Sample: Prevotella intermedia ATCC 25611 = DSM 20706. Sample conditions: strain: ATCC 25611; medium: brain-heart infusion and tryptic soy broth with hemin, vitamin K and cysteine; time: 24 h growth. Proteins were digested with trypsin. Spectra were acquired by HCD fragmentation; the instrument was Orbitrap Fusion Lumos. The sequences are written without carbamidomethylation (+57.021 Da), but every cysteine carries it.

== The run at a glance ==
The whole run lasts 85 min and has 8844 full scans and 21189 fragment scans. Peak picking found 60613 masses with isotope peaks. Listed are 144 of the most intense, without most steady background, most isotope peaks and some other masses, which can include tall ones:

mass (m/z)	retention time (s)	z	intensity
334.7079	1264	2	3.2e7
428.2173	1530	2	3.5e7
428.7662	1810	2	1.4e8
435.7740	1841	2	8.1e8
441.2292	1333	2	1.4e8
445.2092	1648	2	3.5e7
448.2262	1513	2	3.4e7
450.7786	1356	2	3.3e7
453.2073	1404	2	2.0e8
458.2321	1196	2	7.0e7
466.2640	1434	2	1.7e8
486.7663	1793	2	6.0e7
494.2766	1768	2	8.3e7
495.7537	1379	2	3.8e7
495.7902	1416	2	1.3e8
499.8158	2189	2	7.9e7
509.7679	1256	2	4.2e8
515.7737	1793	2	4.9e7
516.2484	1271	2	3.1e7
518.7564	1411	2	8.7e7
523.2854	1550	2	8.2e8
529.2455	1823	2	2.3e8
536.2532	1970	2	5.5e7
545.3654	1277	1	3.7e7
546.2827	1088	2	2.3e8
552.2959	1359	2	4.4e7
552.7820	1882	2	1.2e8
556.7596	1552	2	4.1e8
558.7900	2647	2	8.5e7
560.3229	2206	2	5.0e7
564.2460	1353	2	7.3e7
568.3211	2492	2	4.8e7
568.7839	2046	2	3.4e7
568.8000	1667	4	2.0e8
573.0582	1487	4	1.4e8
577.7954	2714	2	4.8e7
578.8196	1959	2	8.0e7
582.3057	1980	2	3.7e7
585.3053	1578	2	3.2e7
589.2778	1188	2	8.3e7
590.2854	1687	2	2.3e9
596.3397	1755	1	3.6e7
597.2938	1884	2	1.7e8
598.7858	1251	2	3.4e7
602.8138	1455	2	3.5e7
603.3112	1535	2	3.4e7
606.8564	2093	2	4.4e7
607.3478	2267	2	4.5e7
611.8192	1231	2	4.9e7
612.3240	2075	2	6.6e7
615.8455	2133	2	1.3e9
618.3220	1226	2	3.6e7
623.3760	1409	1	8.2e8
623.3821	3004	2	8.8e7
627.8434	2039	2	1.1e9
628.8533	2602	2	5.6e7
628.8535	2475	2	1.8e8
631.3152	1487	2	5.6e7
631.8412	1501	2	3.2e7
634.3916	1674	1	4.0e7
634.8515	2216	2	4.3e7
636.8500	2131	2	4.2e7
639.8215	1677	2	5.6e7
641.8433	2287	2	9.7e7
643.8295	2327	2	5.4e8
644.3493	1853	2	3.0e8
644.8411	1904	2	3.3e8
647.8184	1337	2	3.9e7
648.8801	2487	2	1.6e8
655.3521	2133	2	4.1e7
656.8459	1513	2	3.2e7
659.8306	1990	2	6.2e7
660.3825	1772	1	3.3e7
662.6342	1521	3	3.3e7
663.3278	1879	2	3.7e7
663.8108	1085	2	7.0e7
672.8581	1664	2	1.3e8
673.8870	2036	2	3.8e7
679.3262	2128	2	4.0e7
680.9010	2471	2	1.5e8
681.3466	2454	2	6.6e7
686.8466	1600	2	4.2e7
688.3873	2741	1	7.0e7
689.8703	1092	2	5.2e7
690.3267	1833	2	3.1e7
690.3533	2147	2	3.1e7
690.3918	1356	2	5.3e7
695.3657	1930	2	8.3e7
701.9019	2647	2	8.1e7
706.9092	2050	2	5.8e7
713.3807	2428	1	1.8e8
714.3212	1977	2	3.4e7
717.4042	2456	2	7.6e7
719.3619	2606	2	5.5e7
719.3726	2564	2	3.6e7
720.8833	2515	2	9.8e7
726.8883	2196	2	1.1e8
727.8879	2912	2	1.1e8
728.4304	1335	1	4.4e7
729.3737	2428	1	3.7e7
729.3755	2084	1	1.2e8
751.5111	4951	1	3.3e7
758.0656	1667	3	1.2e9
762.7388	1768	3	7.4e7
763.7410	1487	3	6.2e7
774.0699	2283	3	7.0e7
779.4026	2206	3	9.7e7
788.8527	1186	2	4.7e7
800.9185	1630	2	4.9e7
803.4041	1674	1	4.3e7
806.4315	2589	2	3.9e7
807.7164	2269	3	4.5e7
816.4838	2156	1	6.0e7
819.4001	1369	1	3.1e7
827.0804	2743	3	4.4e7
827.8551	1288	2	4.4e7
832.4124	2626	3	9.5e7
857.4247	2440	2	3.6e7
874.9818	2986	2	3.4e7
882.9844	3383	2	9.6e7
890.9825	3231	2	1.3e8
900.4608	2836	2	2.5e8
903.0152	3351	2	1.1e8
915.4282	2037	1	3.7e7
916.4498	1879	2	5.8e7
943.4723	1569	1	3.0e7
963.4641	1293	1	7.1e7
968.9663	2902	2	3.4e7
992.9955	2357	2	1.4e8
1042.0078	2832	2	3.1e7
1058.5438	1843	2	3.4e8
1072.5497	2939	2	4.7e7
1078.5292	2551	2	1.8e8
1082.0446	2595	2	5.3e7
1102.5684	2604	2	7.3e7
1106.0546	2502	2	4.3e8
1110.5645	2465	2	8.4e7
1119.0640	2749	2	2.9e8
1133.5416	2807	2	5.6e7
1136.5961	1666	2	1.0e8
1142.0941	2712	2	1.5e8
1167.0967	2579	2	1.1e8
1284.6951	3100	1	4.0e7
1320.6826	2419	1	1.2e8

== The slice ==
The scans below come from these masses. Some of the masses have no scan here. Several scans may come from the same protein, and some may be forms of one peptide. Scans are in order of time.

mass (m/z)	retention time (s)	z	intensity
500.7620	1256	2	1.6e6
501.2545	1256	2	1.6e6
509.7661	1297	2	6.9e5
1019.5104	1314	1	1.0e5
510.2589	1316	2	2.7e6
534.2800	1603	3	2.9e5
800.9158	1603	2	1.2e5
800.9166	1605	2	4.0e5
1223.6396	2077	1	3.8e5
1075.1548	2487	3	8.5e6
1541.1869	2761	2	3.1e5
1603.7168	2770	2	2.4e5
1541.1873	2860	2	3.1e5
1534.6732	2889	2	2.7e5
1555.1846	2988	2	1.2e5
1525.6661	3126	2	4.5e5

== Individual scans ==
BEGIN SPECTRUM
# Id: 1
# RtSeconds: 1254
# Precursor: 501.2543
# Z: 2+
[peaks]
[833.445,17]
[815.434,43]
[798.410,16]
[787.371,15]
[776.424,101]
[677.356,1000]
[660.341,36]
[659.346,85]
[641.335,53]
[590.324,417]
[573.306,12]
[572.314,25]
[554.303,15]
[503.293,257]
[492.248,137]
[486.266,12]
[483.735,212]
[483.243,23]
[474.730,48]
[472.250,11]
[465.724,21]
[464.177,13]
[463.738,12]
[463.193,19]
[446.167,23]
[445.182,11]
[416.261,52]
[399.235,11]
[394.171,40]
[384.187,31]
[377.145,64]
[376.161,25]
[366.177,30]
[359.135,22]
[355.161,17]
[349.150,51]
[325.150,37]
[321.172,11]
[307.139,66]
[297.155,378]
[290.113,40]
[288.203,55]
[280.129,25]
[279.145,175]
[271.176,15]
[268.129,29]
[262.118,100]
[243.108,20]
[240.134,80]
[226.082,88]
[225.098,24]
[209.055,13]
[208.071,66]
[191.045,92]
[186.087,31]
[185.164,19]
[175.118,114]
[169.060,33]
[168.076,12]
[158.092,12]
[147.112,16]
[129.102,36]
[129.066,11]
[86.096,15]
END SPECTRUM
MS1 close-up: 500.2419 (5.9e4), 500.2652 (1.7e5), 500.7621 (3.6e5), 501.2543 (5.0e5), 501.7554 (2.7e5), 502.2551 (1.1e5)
Best candidate: GQ[Ammonia-loss]GVSSSQIR (fair, 70%)
Fragment matches: 86.10: imm L/I | 158.09: y1-NH3 | 169.06: b2 | 175.12: y1 | 208.07: b3-H2O | 209.06: b3-NH3 | 226.08: b3 | 268.13: int(Q[Ammonia-loss]GV) | 271.18: y2-NH3 | 288.20: y2 | 297.16: a4 | 307.14: b4-H2O | 325.15: b4 | 355.16: int(Q[Ammonia-loss]GVS) | 394.17: b5-H2O | 399.24: y3-NH3 | 416.26: y3 | 463.74: y9-H2O²⁺ | 486.27: y4-NH3 | 492.25: parent-H2O²⁺ | 503.29: y4 | 572.31: y5-H2O | 590.32: y5 | 659.35: y6-H2O | 677.36: y6 | 776.42: y7 | 815.43: y8-H2O | 833.45: y8

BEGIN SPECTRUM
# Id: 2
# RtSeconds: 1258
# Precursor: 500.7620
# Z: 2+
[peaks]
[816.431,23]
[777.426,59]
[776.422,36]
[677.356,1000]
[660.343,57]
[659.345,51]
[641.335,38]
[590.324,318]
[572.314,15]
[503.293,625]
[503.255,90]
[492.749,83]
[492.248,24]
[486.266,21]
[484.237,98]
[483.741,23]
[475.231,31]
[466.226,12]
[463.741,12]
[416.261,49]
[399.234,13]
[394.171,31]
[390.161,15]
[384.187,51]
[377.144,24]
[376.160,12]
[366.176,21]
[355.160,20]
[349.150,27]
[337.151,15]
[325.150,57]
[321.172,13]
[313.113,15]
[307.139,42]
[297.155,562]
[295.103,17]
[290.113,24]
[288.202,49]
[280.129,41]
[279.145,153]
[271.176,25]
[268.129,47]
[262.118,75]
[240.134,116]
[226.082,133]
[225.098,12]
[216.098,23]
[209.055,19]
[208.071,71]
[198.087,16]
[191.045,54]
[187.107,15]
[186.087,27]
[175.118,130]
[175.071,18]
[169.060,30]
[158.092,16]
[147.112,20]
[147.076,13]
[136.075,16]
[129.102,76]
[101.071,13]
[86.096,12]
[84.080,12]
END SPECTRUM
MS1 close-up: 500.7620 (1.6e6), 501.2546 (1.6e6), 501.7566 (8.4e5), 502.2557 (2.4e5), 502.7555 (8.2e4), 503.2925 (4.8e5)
Best candidate: not identified

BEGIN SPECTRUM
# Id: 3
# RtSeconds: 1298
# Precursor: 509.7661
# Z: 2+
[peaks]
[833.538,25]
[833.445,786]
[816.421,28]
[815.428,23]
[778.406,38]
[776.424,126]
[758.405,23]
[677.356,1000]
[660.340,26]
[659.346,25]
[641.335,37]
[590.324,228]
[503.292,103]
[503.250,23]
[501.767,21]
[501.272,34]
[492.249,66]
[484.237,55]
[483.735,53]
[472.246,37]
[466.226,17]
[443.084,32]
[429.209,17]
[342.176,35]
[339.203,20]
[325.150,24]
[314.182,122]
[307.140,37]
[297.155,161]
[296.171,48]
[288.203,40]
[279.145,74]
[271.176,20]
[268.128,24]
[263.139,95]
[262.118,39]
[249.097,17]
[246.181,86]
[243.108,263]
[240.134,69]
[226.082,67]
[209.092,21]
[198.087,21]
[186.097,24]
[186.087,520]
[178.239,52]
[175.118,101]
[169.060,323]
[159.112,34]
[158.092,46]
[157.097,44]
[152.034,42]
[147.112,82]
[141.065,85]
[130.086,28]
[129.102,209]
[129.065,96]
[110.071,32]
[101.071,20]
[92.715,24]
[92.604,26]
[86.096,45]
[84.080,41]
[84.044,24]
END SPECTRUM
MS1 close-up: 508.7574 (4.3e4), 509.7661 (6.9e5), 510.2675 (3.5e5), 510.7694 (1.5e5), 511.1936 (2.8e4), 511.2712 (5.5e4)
Best candidate: GQGVSSSQIR (firm, 99%)
Fragment matches: 84.04: imm Q-NH3 | 86.10: imm L/I | 101.07: imm Q | 129.10: int(GV-CO) | 157.10: int(GV) | 158.09: a2 | 169.06: b2-NH3 | 175.12: y1 | 186.09: b2 | 226.08: b3-NH3 | 243.11: b3 | 271.18: y2-NH3 | 288.20: y2 | 314.18: a4 | 325.15: b4-NH3 | 342.18: b4 | 429.21: b5 | 472.25: y9-H2O²⁺ | 503.29: y4 | 590.32: y5 | 659.35: y6-H2O | 677.36: y6 | 776.42: y7 | 815.43: y8-H2O | 816.42: y8-NH3 | 833.45: y8

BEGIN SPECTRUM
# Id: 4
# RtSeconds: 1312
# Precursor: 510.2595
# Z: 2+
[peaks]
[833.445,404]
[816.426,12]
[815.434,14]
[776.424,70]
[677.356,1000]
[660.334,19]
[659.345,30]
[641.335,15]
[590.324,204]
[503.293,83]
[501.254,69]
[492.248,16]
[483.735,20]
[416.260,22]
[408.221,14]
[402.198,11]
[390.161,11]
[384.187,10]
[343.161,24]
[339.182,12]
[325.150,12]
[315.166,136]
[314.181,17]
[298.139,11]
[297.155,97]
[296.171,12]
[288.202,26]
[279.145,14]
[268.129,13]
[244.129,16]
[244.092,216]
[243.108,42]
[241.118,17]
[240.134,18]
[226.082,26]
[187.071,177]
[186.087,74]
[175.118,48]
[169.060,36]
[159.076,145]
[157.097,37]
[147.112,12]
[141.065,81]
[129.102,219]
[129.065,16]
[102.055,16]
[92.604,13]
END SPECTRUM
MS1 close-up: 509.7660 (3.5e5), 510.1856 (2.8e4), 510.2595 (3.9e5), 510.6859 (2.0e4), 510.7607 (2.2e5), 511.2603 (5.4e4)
Against scan 3, the neutral mass is about 0.99 Da heavier. Recurring here: scan 3's y1, y2, y4, y5, y6, y7 and y8. Moved by the same mass: that scan's b2 to 187.07, b3 to 244.09, b4 to 343.16.
Best candidate: GQ[Deamidated]GVSSSQIR (good, 95%)
Fragment matches: 129.10: int(GV-CO) | 157.10: int(GV) | 159.08: a2 | 169.06: b2-H2O | 175.12: y1 | 187.07: b2 | 226.08: b3-H2O | 244.09: b3 | 244.13: int(GVS) | 288.20: y2 | 315.17: a4 | 325.15: b4-H2O | 339.18: y6²⁺ | 343.16: b4 | 390.16: int(SSSQ) | 408.22: y8-H2O²⁺ | 416.26: y3 | 501.25: parent-H2O²⁺ | 503.29: y4 | 590.32: y5 | 659.35: y6-H2O | 660.33: y6-NH3 | 677.36: y6 | 776.42: y7 | 815.43: y8-H2O | 816.43: y8-NH3 | 833.45: y8

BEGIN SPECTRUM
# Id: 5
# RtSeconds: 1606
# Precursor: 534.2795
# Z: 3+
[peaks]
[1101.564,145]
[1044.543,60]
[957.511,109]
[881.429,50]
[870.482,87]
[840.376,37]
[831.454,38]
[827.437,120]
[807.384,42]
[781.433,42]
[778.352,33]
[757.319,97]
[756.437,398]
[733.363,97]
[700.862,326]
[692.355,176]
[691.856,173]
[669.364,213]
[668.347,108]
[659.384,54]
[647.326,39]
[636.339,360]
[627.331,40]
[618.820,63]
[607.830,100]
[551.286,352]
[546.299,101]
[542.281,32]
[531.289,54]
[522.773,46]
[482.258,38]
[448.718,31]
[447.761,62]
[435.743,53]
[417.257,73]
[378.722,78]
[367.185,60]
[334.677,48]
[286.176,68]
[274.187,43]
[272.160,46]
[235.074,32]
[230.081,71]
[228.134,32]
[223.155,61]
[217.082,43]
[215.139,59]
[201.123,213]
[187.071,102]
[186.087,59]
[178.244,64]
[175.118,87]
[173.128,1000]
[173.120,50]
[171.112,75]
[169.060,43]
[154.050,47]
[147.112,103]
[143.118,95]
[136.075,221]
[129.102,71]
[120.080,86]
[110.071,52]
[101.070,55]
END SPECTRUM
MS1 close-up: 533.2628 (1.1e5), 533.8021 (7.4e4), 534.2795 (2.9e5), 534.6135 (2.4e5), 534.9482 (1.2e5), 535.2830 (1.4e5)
Best candidate: TVEGLGSSNPIENKR (firm, 99%)
Fragment matches: 143.12: int(GL-CO) | 169.06: int(EG-H2O) | 171.11: int(GL) | 173.13: a2 | 175.12: y1 | 187.07: int(EG) | 201.12: b2 | 228.13: int(GLG) | 378.72: y6²⁺ | 417.26: y3 | 435.74: y7²⁺ | 482.26: b5-H2O | 522.77: y9²⁺ | 542.28: y10-H2O²⁺ | 546.30: y4 | 551.29: y10²⁺ | 607.83: y11²⁺ | 627.33: y12-H2O²⁺ | 636.34: y12²⁺ | 659.38: y5 | 691.86: y13-H2O²⁺ | 692.36: y13-H2O²⁺ iso1 | 700.86: y13²⁺ | 756.44: y6 | 870.48: y7 | 957.51: y8 | 1044.54: y9 | 1101.56: y10

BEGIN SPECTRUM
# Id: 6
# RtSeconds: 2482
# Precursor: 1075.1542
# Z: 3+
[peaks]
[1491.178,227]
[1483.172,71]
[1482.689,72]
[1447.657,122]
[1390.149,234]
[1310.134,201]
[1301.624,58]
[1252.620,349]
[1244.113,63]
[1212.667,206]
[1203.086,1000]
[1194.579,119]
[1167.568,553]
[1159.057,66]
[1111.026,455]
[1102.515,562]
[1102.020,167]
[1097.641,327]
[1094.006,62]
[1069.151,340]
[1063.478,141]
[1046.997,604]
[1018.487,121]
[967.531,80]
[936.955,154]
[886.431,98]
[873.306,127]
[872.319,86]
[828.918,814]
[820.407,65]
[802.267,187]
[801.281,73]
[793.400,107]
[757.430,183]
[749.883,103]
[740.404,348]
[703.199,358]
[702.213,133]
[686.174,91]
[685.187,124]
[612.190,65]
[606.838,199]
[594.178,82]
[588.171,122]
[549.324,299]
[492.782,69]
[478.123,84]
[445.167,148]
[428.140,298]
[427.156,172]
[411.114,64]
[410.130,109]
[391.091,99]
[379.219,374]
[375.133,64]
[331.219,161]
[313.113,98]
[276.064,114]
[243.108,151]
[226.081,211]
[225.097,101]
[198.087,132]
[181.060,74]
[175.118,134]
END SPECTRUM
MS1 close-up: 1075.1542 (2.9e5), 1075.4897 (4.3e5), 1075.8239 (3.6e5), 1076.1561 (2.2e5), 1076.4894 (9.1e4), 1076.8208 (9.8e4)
Best candidate: QNSDCDVAIQGYTDASGNDDINIPLSERR (firm, 99%)
Fragment matches: 175.12: y1 | 225.10: b2-H2O | 226.08: b2-NH3 | 243.11: b2 | 276.06: int(DC) | 313.11: b3-NH3 | 331.22: y2 | 375.13: int(CDV) | 379.22: y6²⁺ | 391.09: int(DCD) | 427.16: b4-H2O | 428.14: b4-NH3 | 445.17: b4 | 478.12: int(SDCD) | 492.78: y8²⁺ | 549.32: y9²⁺ | 588.17: b5-NH3 | 606.84: y10²⁺ | 702.21: b6-H2O | 703.20: b6-NH3 | 740.40: y6-NH3 | 749.88: y13²⁺ | 757.43: y6 | 793.40: y14²⁺ | 801.28: b7-H2O | 802.27: b7-NH3 | 820.41: y15-NH3²⁺ | 828.92: y15²⁺ | 872.32: b8-H2O | 873.31: b8-NH3 | 886.43: y16²⁺ | 936.96: y17²⁺ | 967.53: y8-NH3 | 1018.49: y18²⁺ | 1047.00: y19²⁺ | 1069.15: parent-H2O³⁺ | 1097.64: y9 | 1102.02: y20-H2O²⁺ | 1102.52: y20-NH3²⁺ | 1111.03: y20²⁺ | 1159.06: y21-NH3²⁺ | 1167.57: y21²⁺ | 1194.58: y22-NH3²⁺ | 1203.09: y22²⁺ | 1212.67: y10 | 1244.11: y23-NH3²⁺ | 1252.62: y23²⁺ | 1301.62: y24-NH3²⁺ | 1310.13: y24²⁺ | 1390.15: y25²⁺ | 1447.66: y26²⁺ | 1491.18: y27²⁺

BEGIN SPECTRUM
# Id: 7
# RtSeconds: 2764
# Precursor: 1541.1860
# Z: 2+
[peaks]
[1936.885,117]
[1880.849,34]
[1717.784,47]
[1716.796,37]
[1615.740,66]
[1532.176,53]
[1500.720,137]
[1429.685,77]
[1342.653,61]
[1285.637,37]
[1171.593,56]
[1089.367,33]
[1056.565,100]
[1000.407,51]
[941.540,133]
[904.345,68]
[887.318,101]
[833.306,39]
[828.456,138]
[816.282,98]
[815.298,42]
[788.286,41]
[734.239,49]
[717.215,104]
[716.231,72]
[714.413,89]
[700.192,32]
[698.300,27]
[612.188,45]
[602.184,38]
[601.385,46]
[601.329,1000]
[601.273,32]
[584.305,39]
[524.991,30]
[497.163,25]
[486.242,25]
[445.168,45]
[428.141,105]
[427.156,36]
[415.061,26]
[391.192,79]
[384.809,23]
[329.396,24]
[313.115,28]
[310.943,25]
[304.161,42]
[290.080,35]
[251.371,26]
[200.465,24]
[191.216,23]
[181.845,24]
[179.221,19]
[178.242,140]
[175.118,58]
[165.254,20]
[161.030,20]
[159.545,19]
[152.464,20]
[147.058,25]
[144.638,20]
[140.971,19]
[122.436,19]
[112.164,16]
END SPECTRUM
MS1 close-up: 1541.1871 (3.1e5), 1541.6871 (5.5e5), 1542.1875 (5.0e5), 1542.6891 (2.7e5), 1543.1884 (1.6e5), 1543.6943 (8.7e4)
Best candidate: no peptide assigned

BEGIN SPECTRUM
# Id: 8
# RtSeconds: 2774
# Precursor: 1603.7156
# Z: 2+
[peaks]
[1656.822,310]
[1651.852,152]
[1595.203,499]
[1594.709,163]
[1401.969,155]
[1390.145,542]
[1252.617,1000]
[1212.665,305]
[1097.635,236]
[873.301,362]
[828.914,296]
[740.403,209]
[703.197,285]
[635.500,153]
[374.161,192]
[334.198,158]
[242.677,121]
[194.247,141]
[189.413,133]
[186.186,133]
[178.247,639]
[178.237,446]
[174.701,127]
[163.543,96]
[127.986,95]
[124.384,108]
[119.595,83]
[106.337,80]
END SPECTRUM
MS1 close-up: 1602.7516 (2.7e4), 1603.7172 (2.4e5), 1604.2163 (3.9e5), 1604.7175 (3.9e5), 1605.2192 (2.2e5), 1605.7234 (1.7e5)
Against scan 6, this peptide measures about 17.02 Da lighter. Recurring here: scan 6's y9, y10, y15²⁺, y23²⁺ and y25²⁺.
Best candidate: [Gln->pyro-Glu]-QNSDCDVAIQGYTDASGNDDINIPLSERR (tentative, 60%)
Fragment matches: 703.20: b6 | 740.40: y6-NH3 | 828.91: y15²⁺ | 873.30: b8 | 1097.64: y9 | 1212.67: y10 | 1252.62: y23²⁺ | 1390.15: y25²⁺ | 1594.71: parent-H2O²⁺ | 1595.20: parent-NH3²⁺ | 1656.82: y15

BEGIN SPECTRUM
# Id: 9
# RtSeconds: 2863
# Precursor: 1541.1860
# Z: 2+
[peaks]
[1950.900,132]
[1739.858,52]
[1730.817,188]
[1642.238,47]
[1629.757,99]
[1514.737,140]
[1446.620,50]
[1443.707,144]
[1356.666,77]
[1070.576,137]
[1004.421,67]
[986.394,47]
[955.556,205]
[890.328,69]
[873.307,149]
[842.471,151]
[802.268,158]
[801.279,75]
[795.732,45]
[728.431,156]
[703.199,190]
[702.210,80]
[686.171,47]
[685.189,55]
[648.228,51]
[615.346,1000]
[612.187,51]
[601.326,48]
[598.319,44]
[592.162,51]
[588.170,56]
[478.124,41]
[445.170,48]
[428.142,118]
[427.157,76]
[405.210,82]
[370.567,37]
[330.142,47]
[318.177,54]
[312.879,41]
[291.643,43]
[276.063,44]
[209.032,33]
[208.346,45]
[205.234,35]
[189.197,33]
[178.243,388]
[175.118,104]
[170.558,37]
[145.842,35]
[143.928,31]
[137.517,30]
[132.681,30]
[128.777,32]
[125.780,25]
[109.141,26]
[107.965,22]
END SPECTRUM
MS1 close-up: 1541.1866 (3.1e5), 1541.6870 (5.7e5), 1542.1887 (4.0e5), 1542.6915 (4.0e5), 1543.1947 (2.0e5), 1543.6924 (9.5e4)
Relative to scan 6, the neutral mass is about 142.08 Da lighter. Recurring here: that scan's b4 and y1. Moved by the same mass: scan 6's y6 to 615.35 (y5 here), y9 to 955.56 (y8 here), y10 to 1070.58 (y9 here).
Best candidate: QNSDCDVAIQGYTDASGNDDINIPLSE[Methyl]R (good, 90%)
Fragment matches: 175.12: y1 | 276.06: int(DC) | 318.18: y2 | 330.14: b3 | 405.21: y3 | 427.16: b4-H2O | 428.14: b4-NH3 | 445.17: b4 | 478.12: int(SDCD) | 588.17: b5-NH3 | 598.32: y5-NH3 | 615.35: y5 | 702.21: b6-H2O | 703.20: b6-NH3 | 728.43: y6 | 801.28: b7-H2O | 802.27: b7-NH3 | 842.47: y7 | 873.31: b8-NH3 | 890.33: b8 | 955.56: y8 | 986.39: b9-NH3 | 1070.58: y9 | 1356.67: y12 | 1443.71: y13 | 1514.74: y14 | 1629.76: y15 | 1730.82: y16 | 1950.90: y18

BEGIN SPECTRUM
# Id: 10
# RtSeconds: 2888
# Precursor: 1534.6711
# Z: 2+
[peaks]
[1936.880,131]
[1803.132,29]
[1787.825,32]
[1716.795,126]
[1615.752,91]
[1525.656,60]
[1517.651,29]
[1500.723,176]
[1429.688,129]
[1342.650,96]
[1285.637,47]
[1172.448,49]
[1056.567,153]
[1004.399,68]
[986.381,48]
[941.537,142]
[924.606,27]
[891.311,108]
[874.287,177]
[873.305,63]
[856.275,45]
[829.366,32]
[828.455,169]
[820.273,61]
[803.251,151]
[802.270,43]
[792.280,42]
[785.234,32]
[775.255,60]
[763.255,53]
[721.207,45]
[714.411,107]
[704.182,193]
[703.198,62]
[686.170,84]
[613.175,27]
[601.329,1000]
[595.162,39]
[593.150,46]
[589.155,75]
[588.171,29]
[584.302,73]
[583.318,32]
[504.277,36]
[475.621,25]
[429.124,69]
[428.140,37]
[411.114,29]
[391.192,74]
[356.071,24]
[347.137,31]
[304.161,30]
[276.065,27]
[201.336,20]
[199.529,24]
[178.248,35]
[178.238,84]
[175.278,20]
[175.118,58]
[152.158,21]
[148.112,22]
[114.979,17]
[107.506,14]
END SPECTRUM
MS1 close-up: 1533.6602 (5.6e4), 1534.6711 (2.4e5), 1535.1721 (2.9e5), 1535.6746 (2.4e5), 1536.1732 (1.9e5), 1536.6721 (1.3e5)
Best candidate: QN[Deamidated]SDCDVAIQGYTDASGNDDINIPLSER (firm, 98%)
Fragment matches: 175.12: y1 | 276.07: int(DC) | 304.16: y2 | 391.19: y3 | 428.14: b4-H2O | 429.12: b4-NH3 | 504.28: y4 | 583.32: y5-H2O | 584.30: y5-NH3 | 588.17: b5-H2O | 589.16: b5-NH3 | 601.33: y5 | 703.20: b6-H2O | 704.18: b6-NH3 | 714.41: y6 | 721.21: b6 | 792.28: a7 | 802.27: b7-H2O | 803.25: b7-NH3 | 820.27: b7 | 828.46: y7 | 873.31: b8-H2O | 874.29: b8-NH3 | 891.31: b8 | 941.54: y8 | 986.38: b9-H2O | 1004.40: b9 | 1056.57: y9 | 1172.45: b11-NH3 | 1285.64: y11 | 1342.65: y12 | 1429.69: y13 | 1500.72: y14 | 1525.66: parent-H2O²⁺ | 1615.75: y15 | 1716.80: y16 | 1936.88: y18

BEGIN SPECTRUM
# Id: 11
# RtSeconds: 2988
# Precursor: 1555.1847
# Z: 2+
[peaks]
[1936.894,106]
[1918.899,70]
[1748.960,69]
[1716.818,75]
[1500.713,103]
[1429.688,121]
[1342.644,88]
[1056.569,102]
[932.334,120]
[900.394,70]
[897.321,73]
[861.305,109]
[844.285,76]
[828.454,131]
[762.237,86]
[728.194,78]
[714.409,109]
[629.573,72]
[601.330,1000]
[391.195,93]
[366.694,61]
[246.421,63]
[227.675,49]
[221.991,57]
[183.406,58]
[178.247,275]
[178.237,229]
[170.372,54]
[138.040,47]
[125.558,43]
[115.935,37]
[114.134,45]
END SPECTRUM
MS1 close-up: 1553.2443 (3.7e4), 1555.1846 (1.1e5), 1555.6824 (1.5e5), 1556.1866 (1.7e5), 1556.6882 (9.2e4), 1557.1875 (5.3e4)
Best candidate: [Acetyl]-QNSDCDVAIQGYTDASGNDDINIPLSER (tentative, 40%)
Fragment matches: 391.20: y3 | 601.33: y5 | 714.41: y6 | 762.24: b6 | 828.45: y7 | 844.29: b7-NH3 | 861.31: b7 | 932.33: b8 | 1056.57: y9 | 1342.64: y12 | 1429.69: y13 | 1500.71: y14 | 1716.82: y16 | 1918.90: y18-H2O | 1936.89: y18

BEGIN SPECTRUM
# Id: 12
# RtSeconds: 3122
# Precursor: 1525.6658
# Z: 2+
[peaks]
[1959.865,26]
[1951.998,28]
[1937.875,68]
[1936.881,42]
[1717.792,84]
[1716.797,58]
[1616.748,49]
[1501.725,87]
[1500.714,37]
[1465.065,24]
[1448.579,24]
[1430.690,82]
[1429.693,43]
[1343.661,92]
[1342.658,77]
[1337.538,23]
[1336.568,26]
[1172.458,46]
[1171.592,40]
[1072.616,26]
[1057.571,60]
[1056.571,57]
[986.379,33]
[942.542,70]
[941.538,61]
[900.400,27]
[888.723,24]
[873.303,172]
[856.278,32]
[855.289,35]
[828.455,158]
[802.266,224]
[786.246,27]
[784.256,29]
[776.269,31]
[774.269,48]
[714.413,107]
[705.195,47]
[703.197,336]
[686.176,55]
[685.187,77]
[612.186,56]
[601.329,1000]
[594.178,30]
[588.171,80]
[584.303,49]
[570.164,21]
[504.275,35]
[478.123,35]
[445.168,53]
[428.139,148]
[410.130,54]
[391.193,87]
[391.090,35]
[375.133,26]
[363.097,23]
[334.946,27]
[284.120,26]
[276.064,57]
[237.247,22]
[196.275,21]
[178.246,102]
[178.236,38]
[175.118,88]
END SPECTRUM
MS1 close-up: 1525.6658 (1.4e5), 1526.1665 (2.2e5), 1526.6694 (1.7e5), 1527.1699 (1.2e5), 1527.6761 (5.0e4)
Relative to scan 10, the neutral mass is about 18.01 Da lighter. Shared peaks include that scan's y7, y8, y9, y12, y13, y14, y16 and y18. Moved by the same mass: scan 10's b6 to 703.20, b7 to 802.27, b8 to 873.30, b9 to 986.38.
Best candidate: [Gln->pyro-Glu]-QNSDCDVAIQGYTDASGNDDINIPLSER (firm, 99%)
Fragment matches: 175.12: y1 | 276.06: int(DC) | 363.10: int(SDC) | 375.13: int(CDV) | 391.09: int(DCD) | 391.19: y3 | 410.13: b4-H2O | 428.14: b4 | 478.12: int(SDCD) | 504.28: y4 | 570.16: b5-H2O | 584.30: y5-NH3 | 588.17: b5 | 601.33: y5 | 685.19: b6-H2O | 686.18: b6-NH3 | 703.20: b6 | 714.41: y6 | 774.27: a7 | 784.26: b7-H2O | 802.27: b7 | 828.46: y7 | 855.29: b8-H2O | 856.28: b8-NH3 | 873.30: b8 | 941.54: y8 | 942.54: y8 iso1 | 986.38: b9 | 1056.57: y9 | 1057.57: y9 iso1 | 1171.59: y10 | 1342.66: y12 | 1343.66: y12 iso1 | 1429.69: y13 | 1500.71: y14 | 1716.80: y16 | 1717.79: y16 iso1 | 1936.88: y18 | 1937.88: y18 iso1

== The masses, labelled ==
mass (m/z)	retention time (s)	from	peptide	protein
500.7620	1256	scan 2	no label	-
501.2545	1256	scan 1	GQ[Ammonia-loss]GVSSSQIR (uncertain)	OmpA-like domain-containing protein (A0A2M8TKR7), if the peptide is right
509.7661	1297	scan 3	GQGVSSSQIR	OmpA-like domain-containing protein (A0A2M8TKR7)
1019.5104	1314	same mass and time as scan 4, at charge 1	GQ[Deamidated]GVSSSQIR	OmpA-like domain-containing protein (A0A2M8TKR7)
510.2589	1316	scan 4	GQ[Deamidated]GVSSSQIR	OmpA-like domain-containing protein (A0A2M8TKR7)
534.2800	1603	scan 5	TVEGLGSSNPIENKR	OmpA-like domain-containing protein (A0A2M8TKR7)
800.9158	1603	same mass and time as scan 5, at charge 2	TVEGLGSSNPIENKR	OmpA-like domain-containing protein (A0A2M8TKR7)
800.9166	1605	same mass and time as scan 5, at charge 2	TVEGLGSSNPIENKR	OmpA-like domain-containing protein (A0A2M8TKR7)
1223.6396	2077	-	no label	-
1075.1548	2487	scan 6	QNSDCDVAIQGYTDASGNDDINIPLSERR	OmpA-like domain-containing protein (A0A2M8TKR7)
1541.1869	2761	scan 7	no label	-
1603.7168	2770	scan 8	[Gln->pyro-Glu]-QNSDCDVAIQGYTDASGNDDINIPLSERR (uncertain)	OmpA-like domain-containing protein (A0A2M8TKR7), if the peptide is right
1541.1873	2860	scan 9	QNSDCDVAIQGYTDASGNDDINIPLSE[Methyl]R	OmpA-like domain-containing protein (A0A2M8TKR7)
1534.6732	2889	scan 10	QN[Deamidated]SDCDVAIQGYTDASGNDDINIPLSER	OmpA-like domain-containing protein (A0A2M8TKR7)
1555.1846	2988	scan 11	[Acetyl]-QNSDCDVAIQGYTDASGNDDINIPLSER (only a guess)	OmpA-like domain-containing protein (A0A2M8TKR7), if the peptide is right
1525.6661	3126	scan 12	[Gln->pyro-Glu]-QNSDCDVAIQGYTDASGNDDINIPLSER	OmpA-like domain-containing protein (A0A2M8TKR7)

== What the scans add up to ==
- Scans 3, 4, 5, 6, 9, 10 and 12: 4 peptides of OmpA-like domain-containing protein (CTM59_10455, A0A2M8TKR7). These scans cover residues 137-165 and 175-199 of its 226 residues. Scans 1, 8 and 11 may belong here too.